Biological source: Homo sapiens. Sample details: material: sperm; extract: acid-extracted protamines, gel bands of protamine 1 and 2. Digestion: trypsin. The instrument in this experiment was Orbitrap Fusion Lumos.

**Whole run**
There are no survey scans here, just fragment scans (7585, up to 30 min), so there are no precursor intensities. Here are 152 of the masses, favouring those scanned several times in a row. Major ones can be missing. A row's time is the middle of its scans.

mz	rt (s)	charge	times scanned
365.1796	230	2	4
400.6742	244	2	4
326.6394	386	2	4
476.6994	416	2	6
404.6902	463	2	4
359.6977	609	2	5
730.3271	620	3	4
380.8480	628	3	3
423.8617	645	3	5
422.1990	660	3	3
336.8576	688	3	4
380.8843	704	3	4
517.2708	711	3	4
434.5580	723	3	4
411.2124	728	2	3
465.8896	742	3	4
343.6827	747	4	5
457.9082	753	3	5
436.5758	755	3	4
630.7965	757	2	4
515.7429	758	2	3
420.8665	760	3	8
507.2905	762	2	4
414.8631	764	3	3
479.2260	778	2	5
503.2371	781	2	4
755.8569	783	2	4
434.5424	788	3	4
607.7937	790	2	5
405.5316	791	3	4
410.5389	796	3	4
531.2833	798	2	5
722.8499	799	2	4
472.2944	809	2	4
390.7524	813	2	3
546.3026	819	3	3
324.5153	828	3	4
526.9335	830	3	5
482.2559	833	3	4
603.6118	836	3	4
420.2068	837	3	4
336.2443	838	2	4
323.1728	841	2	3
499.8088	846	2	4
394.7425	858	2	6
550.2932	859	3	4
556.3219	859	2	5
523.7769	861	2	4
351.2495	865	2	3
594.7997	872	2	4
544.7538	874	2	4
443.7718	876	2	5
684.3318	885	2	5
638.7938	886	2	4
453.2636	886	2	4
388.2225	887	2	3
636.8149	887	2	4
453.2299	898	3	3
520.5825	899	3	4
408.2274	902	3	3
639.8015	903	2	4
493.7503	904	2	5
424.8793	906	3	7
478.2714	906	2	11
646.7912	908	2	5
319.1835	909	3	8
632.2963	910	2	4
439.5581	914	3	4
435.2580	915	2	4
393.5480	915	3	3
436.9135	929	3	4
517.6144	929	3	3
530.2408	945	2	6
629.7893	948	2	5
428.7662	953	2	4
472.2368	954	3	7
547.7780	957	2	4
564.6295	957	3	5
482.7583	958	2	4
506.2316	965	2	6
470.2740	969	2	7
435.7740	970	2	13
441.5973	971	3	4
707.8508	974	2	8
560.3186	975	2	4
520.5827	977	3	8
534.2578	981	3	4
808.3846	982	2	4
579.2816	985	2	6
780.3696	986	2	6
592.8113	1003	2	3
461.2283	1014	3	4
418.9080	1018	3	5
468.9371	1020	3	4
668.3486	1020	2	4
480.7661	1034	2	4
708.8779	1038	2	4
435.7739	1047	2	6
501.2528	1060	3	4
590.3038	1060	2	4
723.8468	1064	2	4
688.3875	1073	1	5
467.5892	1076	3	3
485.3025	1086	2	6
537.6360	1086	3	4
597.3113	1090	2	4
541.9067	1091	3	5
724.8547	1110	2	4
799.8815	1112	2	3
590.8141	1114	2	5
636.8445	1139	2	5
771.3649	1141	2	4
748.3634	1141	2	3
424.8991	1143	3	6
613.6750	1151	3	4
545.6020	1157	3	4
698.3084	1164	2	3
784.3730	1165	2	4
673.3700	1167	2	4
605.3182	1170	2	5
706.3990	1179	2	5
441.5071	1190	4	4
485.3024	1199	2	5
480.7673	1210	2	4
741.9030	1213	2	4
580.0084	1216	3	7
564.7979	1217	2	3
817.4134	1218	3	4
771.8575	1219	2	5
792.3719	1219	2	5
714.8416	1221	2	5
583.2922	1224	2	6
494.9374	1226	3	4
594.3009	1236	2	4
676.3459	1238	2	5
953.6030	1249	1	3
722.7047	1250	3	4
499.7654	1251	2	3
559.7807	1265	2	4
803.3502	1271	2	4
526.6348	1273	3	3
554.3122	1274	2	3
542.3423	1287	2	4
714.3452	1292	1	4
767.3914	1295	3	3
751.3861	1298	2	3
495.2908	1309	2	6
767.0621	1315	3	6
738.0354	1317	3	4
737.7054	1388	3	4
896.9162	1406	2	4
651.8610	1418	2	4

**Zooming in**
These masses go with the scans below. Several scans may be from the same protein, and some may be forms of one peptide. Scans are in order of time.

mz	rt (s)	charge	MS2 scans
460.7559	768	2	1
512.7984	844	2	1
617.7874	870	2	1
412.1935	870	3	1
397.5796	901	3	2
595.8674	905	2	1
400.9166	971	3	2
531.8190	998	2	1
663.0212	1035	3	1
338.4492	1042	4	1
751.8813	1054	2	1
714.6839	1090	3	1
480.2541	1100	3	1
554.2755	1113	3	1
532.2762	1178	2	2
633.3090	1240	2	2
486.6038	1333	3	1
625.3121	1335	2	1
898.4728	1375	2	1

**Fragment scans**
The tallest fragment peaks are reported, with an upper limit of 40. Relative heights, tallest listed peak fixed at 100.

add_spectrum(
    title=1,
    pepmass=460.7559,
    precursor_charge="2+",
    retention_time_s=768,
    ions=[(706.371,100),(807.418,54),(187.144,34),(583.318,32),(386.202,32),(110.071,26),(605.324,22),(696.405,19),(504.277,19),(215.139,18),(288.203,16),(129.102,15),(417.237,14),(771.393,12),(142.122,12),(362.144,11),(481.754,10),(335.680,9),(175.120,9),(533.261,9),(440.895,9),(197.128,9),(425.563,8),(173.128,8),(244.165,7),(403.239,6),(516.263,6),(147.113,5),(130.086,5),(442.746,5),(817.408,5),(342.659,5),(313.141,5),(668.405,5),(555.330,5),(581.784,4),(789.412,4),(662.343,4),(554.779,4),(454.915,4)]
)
Ions assigned: 175.120 -> y(1); 187.144 -> a(2); 197.128 -> b(2)-H2O; 215.139 -> b(2); 288.203 -> y(2); 417.237 -> b(4); 504.277 -> y(4); 605.324 -> y(5); 706.371 -> y(6); 789.412 -> y(7)-H2O; 807.418 -> y(7)
First choice: ITTTSEIR, very strong
From: Isoform 7 of Septin-4 (SEPTIN4, O43236-7) (or a close relative)

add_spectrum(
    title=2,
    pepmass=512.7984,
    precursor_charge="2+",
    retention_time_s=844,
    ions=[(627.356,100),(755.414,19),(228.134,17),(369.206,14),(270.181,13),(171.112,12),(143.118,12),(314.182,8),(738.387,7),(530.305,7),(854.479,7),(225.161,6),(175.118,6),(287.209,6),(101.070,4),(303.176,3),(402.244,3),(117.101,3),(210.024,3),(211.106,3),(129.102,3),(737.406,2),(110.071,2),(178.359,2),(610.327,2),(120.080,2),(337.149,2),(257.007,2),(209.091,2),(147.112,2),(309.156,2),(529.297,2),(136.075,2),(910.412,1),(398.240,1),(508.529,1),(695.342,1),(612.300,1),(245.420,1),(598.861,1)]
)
Ions assigned: 101.070 -> imm. Q; 143.118 -> a(2); 171.112 -> b(2); 175.118 -> y(1); 228.134 -> int VQ; 270.181 -> b(3); 303.176 -> y(2); 314.182 -> y(6)++; 398.240 -> b(4); 402.244 -> y(3); 530.305 -> y(5); 610.327 -> y(6)-NH3; 627.356 -> y(6); 738.387 -> y(7)-NH3; 755.414 -> y(7); 854.479 -> y(8)
First choice: GLVQPGAVQR, very strong
From: Glutamine-rich protein 2 (QRICH2, Q9H0J4)

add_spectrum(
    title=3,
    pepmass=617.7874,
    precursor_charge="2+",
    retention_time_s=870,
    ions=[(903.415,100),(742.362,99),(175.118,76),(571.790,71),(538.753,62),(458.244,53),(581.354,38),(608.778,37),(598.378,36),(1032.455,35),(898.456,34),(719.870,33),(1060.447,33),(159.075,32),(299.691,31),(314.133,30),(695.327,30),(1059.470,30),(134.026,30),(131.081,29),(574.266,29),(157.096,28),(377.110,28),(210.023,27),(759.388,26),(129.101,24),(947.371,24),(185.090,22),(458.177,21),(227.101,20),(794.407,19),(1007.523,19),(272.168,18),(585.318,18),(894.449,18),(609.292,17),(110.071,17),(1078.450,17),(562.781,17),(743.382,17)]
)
Ions assigned: 129.101 -> int GV-CO; 131.081 -> a(2); 157.096 -> int GV; 159.075 -> b(2); 175.118 -> y(1); 299.691 -> y(5)++; 377.110 -> b(4); 458.244 -> y(8)++; 538.753 -> y(9)++; 574.266 -> y(10)++; 581.354 -> y(5)-NH3; 598.378 -> y(5); 608.778 -> p-H2O++; 742.362 -> y(6)-NH3; 759.388 -> y(6); 898.456 -> y(8)-NH3; 947.371 -> b(9); 1032.455 -> a(10); 1059.470 -> y(9)-NH3; 1060.447 -> b(10)
First choice: SAC[+58.0055]GVC[+58.0055]PGRLR, very strong
From: Large ribosomal subunit protein eL34 (RPL34, P49207)

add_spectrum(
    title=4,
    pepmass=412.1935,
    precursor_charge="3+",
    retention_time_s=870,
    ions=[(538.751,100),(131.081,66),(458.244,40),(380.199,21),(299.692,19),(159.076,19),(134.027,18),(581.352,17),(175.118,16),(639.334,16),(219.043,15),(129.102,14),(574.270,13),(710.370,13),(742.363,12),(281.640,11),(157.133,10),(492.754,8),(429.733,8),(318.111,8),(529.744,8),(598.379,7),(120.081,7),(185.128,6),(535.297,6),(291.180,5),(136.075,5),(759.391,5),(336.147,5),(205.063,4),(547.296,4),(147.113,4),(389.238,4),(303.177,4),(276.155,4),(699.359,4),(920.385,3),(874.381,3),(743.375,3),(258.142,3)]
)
The same neutral mass as scan 3, at another charge and at about the same time. Recurring here: scan 3's b(2), y(1), y(5), y(5)++, y(6), y(8)++, y(9)++ and y(10)++.
Ions assigned: 131.081 -> a(2); 159.076 -> b(2); 175.118 -> y(1); 219.043 -> int C[+58.0055]G; 291.180 -> y(5)-NH3++; 299.692 -> y(5)++; 318.111 -> int C[+58.0055]GV; 380.199 -> y(6)++; 429.733 -> y(7)++; 458.244 -> y(8)++; 538.751 -> y(9)++; 574.270 -> y(10)++; 581.352 -> y(5)-NH3; 598.379 -> y(5); 742.363 -> y(6)-NH3; 759.391 -> y(6)
First choice: SAC[+58.0055]GVC[+58.0055]PGRLR, very strong
From: Large ribosomal subunit protein eL34 (RPL34, P49207)

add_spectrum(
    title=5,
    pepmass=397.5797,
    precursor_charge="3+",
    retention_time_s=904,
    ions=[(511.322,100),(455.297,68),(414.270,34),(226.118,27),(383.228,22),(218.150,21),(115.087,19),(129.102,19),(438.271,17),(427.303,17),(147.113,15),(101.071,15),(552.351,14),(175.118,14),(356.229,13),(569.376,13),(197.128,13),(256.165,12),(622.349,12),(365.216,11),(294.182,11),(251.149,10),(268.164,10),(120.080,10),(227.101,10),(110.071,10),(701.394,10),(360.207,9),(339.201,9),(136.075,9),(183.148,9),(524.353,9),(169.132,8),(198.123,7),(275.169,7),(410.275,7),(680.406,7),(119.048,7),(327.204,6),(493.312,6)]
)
Ions assigned: 101.071 -> imm. Q; 129.102 -> y(1)-H2O; 147.113 -> y(1); 169.132 -> int VP-CO; 197.128 -> int VP; 198.123 -> int PQ-CO; 218.150 -> y(2); 226.118 -> int PQ; 256.165 -> y(5)++; 268.164 -> b(5)-NH3++; 294.182 -> int PPV; 327.204 -> int LNV; 339.201 -> b(3)-NH3; 356.229 -> b(3); 360.207 -> y(7)-NH3++; 365.216 -> int PPVA; 414.270 -> y(4); 427.303 -> a(4); 438.271 -> b(4)-NH3; 455.297 -> b(4); 511.322 -> y(5); 524.353 -> a(5); 552.351 -> b(5); 622.349 -> y(6)-NH3; 680.406 -> b(6)
First choice: KLNVPQPPVAK, very strong
From: Coiled-coil domain-containing protein 200 (CCDC200, A0A1B0GVQ3)

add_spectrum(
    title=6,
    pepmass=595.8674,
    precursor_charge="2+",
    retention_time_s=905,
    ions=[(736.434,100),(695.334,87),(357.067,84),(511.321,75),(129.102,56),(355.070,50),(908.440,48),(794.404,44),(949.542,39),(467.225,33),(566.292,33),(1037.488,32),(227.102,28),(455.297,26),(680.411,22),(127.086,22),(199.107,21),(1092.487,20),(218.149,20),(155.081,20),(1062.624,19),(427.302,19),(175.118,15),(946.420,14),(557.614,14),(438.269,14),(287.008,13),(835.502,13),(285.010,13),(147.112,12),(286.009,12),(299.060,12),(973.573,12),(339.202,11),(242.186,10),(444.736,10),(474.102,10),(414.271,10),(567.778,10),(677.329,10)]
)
Same neutral mass as scan 5, at another charge and at about the same time. Recurring here: that scan's b(4), b(6), y(1), y(2), y(4) and y(5).
Ions assigned: 129.102 -> y(1)-H2O; 147.112 -> y(1); 218.149 -> y(2); 242.186 -> b(2); 339.202 -> b(3)-NH3; 414.271 -> y(4); 427.302 -> a(4); 438.269 -> b(4)-NH3; 455.297 -> b(4); 511.321 -> y(5); 680.411 -> b(6); 736.434 -> y(7); 835.502 -> y(8); 949.542 -> y(9); 973.573 -> b(9); 1062.624 -> y(10)
First choice: KLNVPQPPVAK, very strong
From: Coiled-coil domain-containing protein 200 (CCDC200, A0A1B0GVQ3)

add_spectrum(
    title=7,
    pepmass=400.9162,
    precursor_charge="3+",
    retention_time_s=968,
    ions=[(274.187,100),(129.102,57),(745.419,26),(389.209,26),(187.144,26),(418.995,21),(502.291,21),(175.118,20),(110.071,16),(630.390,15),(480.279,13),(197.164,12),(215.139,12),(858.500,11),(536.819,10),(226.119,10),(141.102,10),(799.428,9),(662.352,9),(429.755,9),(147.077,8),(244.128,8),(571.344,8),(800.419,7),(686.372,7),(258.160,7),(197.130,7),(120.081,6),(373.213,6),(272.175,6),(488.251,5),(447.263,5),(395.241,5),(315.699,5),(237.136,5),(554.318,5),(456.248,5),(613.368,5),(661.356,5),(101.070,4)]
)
Ions assigned: 175.118 -> y(1); 187.144 -> int LT-CO; 197.130 -> int LT-H2O; 215.139 -> int LT; 244.128 -> int DK; 274.187 -> y(2); 315.699 -> y(5)++; 373.213 -> y(6)++; 389.209 -> y(3); 395.241 -> p-NH3+++; 429.755 -> y(7)++; 480.279 -> y(8)++; 502.291 -> y(4); 536.819 -> y(9)++; 554.318 -> b(5)-NH3; 571.344 -> b(5); 613.368 -> y(5)-NH3; 630.390 -> y(5); 745.419 -> y(6); 858.500 -> y(7)
First choice: KLTLDKLDVR, very strong
From: Phosphoglycerate kinase 2 (PGK2, P07205)

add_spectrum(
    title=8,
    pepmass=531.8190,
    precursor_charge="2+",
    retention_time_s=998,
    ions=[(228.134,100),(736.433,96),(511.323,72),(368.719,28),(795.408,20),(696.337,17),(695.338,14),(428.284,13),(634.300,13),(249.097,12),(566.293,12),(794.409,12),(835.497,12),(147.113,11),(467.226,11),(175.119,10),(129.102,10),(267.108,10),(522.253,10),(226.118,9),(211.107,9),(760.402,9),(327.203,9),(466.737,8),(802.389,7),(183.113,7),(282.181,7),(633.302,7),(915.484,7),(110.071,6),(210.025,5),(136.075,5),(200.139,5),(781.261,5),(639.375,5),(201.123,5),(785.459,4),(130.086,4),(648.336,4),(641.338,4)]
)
Relative to scan 5, the neutral mass is about 128.09 Da lighter. Shared peaks include scan 5's y(1) and y(5). Moved by the same mass: that scan's b(3) to 228.134 (b(2) here), b(4) to 327.203 (b(3) here).
Ions assigned: 129.102 -> y(1)-H2O; 130.086 -> y(1)-NH3; 147.113 -> y(1); 200.139 -> a(2); 201.123 -> y(2)-NH3; 211.107 -> b(2)-NH3; 226.118 -> int PQ; 228.134 -> b(2); 327.203 -> b(3); 368.719 -> y(7)++; 511.323 -> y(5); 639.375 -> y(6); 736.433 -> y(7); 835.497 -> y(8)
First choice: LNVPQPPVAK, very strong
From: Coiled-coil domain-containing protein 200 (CCDC200, A0A1B0GVQ3)

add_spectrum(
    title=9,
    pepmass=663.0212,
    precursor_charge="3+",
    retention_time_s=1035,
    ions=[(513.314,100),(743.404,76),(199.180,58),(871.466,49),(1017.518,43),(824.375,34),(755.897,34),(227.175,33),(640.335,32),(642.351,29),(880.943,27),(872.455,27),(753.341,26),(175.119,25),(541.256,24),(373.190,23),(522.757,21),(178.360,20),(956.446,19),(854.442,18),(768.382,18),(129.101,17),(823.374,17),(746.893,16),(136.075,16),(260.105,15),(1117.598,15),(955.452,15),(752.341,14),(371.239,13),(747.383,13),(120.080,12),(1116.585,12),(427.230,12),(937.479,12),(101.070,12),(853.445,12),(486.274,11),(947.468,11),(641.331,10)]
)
Ions assigned: 101.070 -> imm. Q; 136.075 -> imm. Y; 175.119 -> y(1); 199.180 -> a(2); 227.175 -> b(2); 427.230 -> y(7)-H2O++; 513.314 -> y(4); 642.351 -> y(5); 743.404 -> y(6); 746.893 -> y(13)-H2O++; 747.383 -> y(13)-NH3++; 755.897 -> y(13)++; 853.445 -> y(7)-H2O; 854.442 -> y(7)-NH3; 871.466 -> y(7); 880.943 -> y(15)++; 937.479 -> y(16)++; 1017.518 -> b(9); 1116.585 -> b(10); 1117.598 -> b(10) M+1
First choice: ILSYPKDEAVQTEPIQR, very strong
From: Isoform 7 of Septin-4 (SEPTIN4, O43236-7) (or a close relative)

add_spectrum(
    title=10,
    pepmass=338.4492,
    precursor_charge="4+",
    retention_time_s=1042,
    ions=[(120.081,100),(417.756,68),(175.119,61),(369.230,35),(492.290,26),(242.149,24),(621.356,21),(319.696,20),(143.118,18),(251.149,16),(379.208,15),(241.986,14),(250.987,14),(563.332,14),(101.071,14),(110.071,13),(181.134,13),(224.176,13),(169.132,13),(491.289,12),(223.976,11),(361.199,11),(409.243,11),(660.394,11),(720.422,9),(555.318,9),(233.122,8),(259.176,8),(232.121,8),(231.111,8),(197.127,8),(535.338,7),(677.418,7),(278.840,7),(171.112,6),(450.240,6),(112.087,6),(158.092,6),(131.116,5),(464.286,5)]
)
Ions assigned: 101.071 -> a(2); 110.071 -> imm. H; 112.087 -> imm. R-NH3; 120.081 -> imm. F; 143.118 -> int GL-CO; 158.092 -> y(1)-NH3; 169.132 -> int PV-CO; 171.112 -> int GL; 175.119 -> y(1); 197.127 -> int PV; 242.149 -> b(3); 251.149 -> int IH; 278.840 -> y(7)+++; 319.696 -> y(5)++; 369.230 -> y(6)++; 409.243 -> y(7)-NH3++; 417.756 -> y(7)++; 491.289 -> y(8)++; 555.318 -> y(9)++; 621.356 -> y(5)-NH3; 660.394 -> int PVGRIH; 720.422 -> y(6)-NH3
First choice: AGLQFPVGRIHR, very strong
From: Histone H2A type 1-A (H2AC1, Q96QV6) (or a close relative)

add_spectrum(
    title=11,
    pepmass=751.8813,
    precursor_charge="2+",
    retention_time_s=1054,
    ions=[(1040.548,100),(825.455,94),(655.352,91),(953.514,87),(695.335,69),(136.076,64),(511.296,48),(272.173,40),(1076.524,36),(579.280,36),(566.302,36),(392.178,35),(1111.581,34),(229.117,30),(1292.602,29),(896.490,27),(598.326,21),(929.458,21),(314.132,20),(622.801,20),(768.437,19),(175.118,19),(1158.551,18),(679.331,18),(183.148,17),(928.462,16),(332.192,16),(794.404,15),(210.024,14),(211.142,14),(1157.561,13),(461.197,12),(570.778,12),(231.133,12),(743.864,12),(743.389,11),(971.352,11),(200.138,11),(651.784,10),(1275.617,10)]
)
Ions assigned: 136.076 -> imm. Y; 175.118 -> y(1); 229.117 -> b(2); 272.173 -> y(2); 392.178 -> b(3); 511.296 -> y(5); 598.326 -> y(6); 655.352 -> y(7); 695.335 -> y(15)++; 768.437 -> y(8); 825.455 -> y(9); 896.490 -> y(10); 953.514 -> y(11); 1040.548 -> y(12); 1111.581 -> y(13)
First choice: IDYASGAGLGSPAAPR, very strong
From: Uncharacterized protein C20orf144 (C20orf144, Q9BQM9)

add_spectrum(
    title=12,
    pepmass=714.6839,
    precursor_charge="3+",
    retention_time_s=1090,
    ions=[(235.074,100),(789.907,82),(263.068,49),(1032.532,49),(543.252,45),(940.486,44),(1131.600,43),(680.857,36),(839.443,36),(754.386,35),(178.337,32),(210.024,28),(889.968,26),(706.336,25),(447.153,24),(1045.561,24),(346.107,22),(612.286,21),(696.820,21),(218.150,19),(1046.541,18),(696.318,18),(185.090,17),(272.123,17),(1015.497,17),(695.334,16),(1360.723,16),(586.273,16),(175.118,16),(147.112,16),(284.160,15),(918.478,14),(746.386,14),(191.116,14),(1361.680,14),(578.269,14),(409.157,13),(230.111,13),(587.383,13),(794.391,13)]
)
Ions assigned: 147.112 -> y(1); 218.150 -> y(2); 230.111 -> int TQ; 235.074 -> a(2); 263.068 -> b(2); 346.107 -> b(3)-H2O; 447.153 -> b(4)-H2O; 587.383 -> y(6); 680.857 -> y(13)++; 754.386 -> y(14)++; 789.907 -> y(15)++; 839.443 -> y(16)++; 889.968 -> y(17)++; 918.478 -> y(9); 940.486 -> y(18)++; 1015.497 -> y(10)-NH3; 1032.532 -> y(10); 1131.600 -> y(11); 1360.723 -> y(13)
First choice: TC[+58.0055]TTVAFTQVNSEDKGALAK, very strong
From: Large ribosomal subunit protein eL8 (RPL7A, P62424)

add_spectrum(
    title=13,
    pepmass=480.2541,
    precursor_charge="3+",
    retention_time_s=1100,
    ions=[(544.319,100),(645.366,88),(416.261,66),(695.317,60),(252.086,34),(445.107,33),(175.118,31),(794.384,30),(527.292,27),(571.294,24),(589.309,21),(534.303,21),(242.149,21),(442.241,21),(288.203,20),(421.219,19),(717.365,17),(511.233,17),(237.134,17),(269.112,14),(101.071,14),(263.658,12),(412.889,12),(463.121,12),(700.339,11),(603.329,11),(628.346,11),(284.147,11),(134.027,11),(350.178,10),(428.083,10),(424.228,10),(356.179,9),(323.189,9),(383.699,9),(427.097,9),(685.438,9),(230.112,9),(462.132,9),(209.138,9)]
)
Ions assigned: 101.071 -> imm. Q; 175.118 -> y(1); 209.138 -> int HV-CO; 230.112 -> int TQ; 237.134 -> int HV; 242.149 -> int QL; 288.203 -> y(2); 323.189 -> y(5)++; 416.261 -> y(3); 421.219 -> b(4); 511.233 -> int HVLC[+58.0055]; 527.292 -> y(4)-NH3; 534.303 -> b(5); 544.319 -> y(4); 628.346 -> y(5)-NH3; 645.366 -> y(5); 695.317 -> b(6); 794.384 -> b(7)
First choice: SPHVLC[+58.0055]VTQQLR, very strong
From: Zona pellucida-binding protein 1 (ZPBP, Q9BS86)

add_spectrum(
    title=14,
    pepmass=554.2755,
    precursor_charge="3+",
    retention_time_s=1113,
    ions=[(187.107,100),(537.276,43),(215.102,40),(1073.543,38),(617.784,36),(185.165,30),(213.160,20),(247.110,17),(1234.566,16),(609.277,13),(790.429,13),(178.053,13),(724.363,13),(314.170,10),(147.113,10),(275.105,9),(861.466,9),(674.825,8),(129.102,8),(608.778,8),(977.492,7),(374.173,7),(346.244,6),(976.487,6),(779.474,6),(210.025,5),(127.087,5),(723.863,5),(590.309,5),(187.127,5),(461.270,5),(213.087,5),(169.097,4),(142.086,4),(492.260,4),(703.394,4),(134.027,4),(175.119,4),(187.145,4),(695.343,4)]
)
Ions assigned: 129.102 -> y(1)-H2O; 147.113 -> y(1); 185.165 -> int VI-CO; 187.107 -> a(2); 213.087 -> int PD; 213.160 -> int VI; 215.102 -> b(2); 247.110 -> int IC[+58.0055]-CO; 275.105 -> int IC[+58.0055]; 314.170 -> b(3); 346.244 -> y(3); 374.173 -> int VIC[+58.0055]; 461.270 -> y(4); 537.276 -> y(10)++; 590.309 -> y(5); 608.778 -> y(11)-H2O++; 609.277 -> y(11)-NH3++; 617.784 -> y(11)++; 703.394 -> y(6); 723.863 -> y(13)++; 790.429 -> y(7); 861.466 -> y(8); 976.487 -> y(9); 1073.543 -> y(10); 1234.566 -> y(11)
First choice: DVVIC[+58.0055]PDASLEDAKK, very strong
From: Parkinson disease protein 7 (PARK7, Q99497)

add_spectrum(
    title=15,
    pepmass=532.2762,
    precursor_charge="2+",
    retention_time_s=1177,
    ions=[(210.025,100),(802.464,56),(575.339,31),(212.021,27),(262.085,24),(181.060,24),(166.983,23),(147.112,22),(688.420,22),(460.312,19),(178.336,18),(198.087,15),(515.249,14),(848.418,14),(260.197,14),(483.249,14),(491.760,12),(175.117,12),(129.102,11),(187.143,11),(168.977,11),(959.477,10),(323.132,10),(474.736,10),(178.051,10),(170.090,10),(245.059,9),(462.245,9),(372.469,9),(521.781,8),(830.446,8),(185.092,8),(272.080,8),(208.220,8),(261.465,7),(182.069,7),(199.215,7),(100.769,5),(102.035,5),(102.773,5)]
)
Ions assigned: 129.102 -> y(1)-H2O; 147.112 -> y(1); 198.087 -> b(2)-CH4SO; 245.059 -> b(2)-NH3; 260.197 -> y(2); 262.085 -> b(2); 460.312 -> y(4); 575.339 -> y(5); 688.420 -> y(6); 802.464 -> y(7)
First choice: NM[+15.9949]NLDSLLK, very strong
From: Isoform 7 of Septin-4 (SEPTIN4, O43236-7) (or a close relative)

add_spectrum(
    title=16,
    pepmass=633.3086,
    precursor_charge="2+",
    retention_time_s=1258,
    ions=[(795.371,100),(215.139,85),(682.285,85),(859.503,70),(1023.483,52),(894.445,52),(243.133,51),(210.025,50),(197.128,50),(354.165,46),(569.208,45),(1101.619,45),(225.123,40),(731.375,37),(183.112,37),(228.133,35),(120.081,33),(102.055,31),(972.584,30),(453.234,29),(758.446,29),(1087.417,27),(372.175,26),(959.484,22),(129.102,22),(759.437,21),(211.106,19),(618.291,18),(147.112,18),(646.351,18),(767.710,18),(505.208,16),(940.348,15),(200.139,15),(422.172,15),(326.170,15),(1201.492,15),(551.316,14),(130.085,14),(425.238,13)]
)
Ions assigned: 102.055 -> a(1); 129.102 -> y(1)-H2O; 130.085 -> y(1)-NH3; 147.112 -> y(1); 215.139 -> a(2); 225.123 -> b(2)-H2O; 243.133 -> b(2); 354.165 -> b(3)-H2O; 372.175 -> b(3); 422.172 -> y(3); 453.234 -> b(4)-H2O; 505.208 -> y(4)-CH4SO; 569.208 -> y(4); 618.291 -> y(5)-CH4SO; 682.285 -> y(5); 731.375 -> y(6)-CH4SO; 795.371 -> y(6); 894.445 -> y(7); 959.484 -> y(8)-CH4SO; 1023.483 -> y(8)
First choice: ELEVLLM[+15.9949]C[+58.0055]NK, very strong
From: Large ribosomal subunit protein eL32 (RPL32, P62910)

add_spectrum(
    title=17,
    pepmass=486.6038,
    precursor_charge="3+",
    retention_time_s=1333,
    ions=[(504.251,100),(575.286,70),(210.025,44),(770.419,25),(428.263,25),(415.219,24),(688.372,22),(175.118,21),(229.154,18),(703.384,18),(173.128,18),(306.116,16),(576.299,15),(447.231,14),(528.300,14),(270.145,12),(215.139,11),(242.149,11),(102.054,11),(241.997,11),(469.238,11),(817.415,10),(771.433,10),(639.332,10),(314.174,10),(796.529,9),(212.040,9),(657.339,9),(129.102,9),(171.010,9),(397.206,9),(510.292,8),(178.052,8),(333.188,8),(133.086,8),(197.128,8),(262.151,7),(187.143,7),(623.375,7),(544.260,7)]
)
Ions assigned: 102.054 -> imm. E; 175.118 -> y(1); 187.143 -> a(2); 197.128 -> b(2)-H2O; 215.139 -> b(2); 242.149 -> int LAG; 262.151 -> y(2); 333.188 -> y(3); 397.206 -> b(4)-H2O; 415.219 -> b(4); 447.231 -> y(4); 504.251 -> y(5); 510.292 -> b(5)-H2O; 528.300 -> b(5); 575.286 -> y(6); 623.375 -> b(6)-H2O; 688.372 -> y(7); 770.419 -> b(7); 817.415 -> y(8)
First choice: LTAEILELAGNASR, very strong
From: Histone H2A type 1-A (H2AC1, Q96QV6)

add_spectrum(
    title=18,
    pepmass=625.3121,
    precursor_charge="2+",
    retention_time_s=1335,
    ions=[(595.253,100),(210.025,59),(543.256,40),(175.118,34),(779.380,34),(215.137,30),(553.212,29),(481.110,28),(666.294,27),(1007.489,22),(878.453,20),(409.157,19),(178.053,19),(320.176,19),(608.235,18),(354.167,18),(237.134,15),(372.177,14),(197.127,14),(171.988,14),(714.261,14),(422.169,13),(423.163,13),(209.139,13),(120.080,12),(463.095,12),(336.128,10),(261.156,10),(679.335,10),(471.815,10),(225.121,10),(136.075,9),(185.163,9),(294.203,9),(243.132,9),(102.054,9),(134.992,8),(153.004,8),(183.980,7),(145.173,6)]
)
Against scan 16, the neutral mass is about 15.99 Da lighter. The peaks in common include that scan's b(2), b(3) and y(3). Shifted by that mass: scan 16's y(4) to 553.212, y(5) to 666.294, y(6) to 779.380, y(7) to 878.453, y(8) to 1007.489.
Ions assigned: 102.054 -> a(1); 215.137 -> a(2); 225.121 -> b(2)-H2O; 243.132 -> b(2); 261.156 -> y(2); 354.167 -> b(3)-H2O; 372.177 -> b(3); 422.169 -> y(3); 553.212 -> y(4); 666.294 -> y(5); 779.380 -> y(6); 878.453 -> y(7); 1007.489 -> y(8)
First choice: ELEVLLMC[+58.0055]NK, very strong
From: Large ribosomal subunit protein eL32 (RPL32, P62910)

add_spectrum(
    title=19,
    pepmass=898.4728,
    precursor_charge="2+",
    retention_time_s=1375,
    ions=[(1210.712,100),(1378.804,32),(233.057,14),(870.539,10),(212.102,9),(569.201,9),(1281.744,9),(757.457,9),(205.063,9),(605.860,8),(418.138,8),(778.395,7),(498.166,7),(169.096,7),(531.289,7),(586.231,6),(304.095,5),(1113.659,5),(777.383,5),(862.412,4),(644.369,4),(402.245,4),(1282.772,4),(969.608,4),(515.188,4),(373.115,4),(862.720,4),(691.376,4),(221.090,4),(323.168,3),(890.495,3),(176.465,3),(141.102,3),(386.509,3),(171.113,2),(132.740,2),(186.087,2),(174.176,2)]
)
Ions assigned: 141.102 -> int PA-CO; 169.096 -> int PA; 186.087 -> int AN; 205.063 -> a(2); 212.102 -> int NP; 233.057 -> b(2); 304.095 -> b(3); 323.168 -> int PAPG; 402.245 -> y(3); 418.138 -> b(4); 498.166 -> b(5)-NH3; 515.188 -> b(5); 531.289 -> y(4); 569.201 -> b(6)-NH3; 586.231 -> b(6); 605.860 -> y(11)++; 644.369 -> y(5); 757.457 -> y(6); 870.539 -> y(7); 969.608 -> y(8); 1113.659 -> y(10); 1210.712 -> y(11); 1281.744 -> y(12); 1378.804 -> y(13)
First choice: AC[+58.0055]ANPAPGSVILLENLR, very strong
From: Phosphoglycerate kinase 2 (PGK2, P07205)

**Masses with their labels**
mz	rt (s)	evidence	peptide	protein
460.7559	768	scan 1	ITTTSEIR	SEPTIN4 (or a close relative)
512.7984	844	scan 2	GLVQPGAVQR	QRICH2
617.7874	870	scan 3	SAC[+58.0055]GVC[+58.0055]PGRLR	RPL34
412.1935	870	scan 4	SAC[+58.0055]GVC[+58.0055]PGRLR	RPL34
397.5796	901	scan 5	KLNVPQPPVAK	CCDC200
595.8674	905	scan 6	KLNVPQPPVAK	CCDC200
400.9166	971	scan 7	KLTLDKLDVR	PGK2
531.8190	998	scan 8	LNVPQPPVAK	CCDC200
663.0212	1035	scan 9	ILSYPKDEAVQTEPIQR	SEPTIN4 (or a close relative)
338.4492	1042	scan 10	AGLQFPVGRIHR	H2AC1 (or a close relative)
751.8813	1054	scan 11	IDYASGAGLGSPAAPR	C20orf144
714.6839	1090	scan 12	TC[+58.0055]TTVAFTQVNSEDKGALAK	RPL7A
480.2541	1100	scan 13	SPHVLC[+58.0055]VTQQLR	ZPBP
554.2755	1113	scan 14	DVVIC[+58.0055]PDASLEDAKK	PARK7
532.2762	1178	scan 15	NM[+15.9949]NLDSLLK	SEPTIN4 (or a close relative)
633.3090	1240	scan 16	ELEVLLM[+15.9949]C[+58.0055]NK	RPL32
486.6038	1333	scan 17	LTAEILELAGNASR	H2AC1
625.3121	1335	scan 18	ELEVLLMC[+58.0055]NK	RPL32
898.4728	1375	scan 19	AC[+58.0055]ANPAPGSVILLENLR	PGK2

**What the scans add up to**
- Scans 1, 9 and 15: 3 peptides of Isoform 7 of Septin-4 (SEPTIN4, O43236-7). These scans cover residues 193-217 and 266-274 of its 996 residues. Each could also come from a close relative.
- Scans 5, 6 and 8: 2 peptides of Coiled-coil domain-containing protein 200 (CCDC200, A0A1B0GVQ3). These scans cover residues 56-66 of its 168 residues.
- Scans 7 and 19: 2 peptides of Phosphoglycerate kinase 2 (PGK2, P07205). These scans cover residues 6-15 and 107-123 of its 417 residues.
- Scans 10 and 17: 2 peptides of Histone H2A type 1-A (H2AC1, Q96QV6). These scans cover residues 22-33 and 59-72 of its 131 residues. 1 of the peptides could also come from a close relative.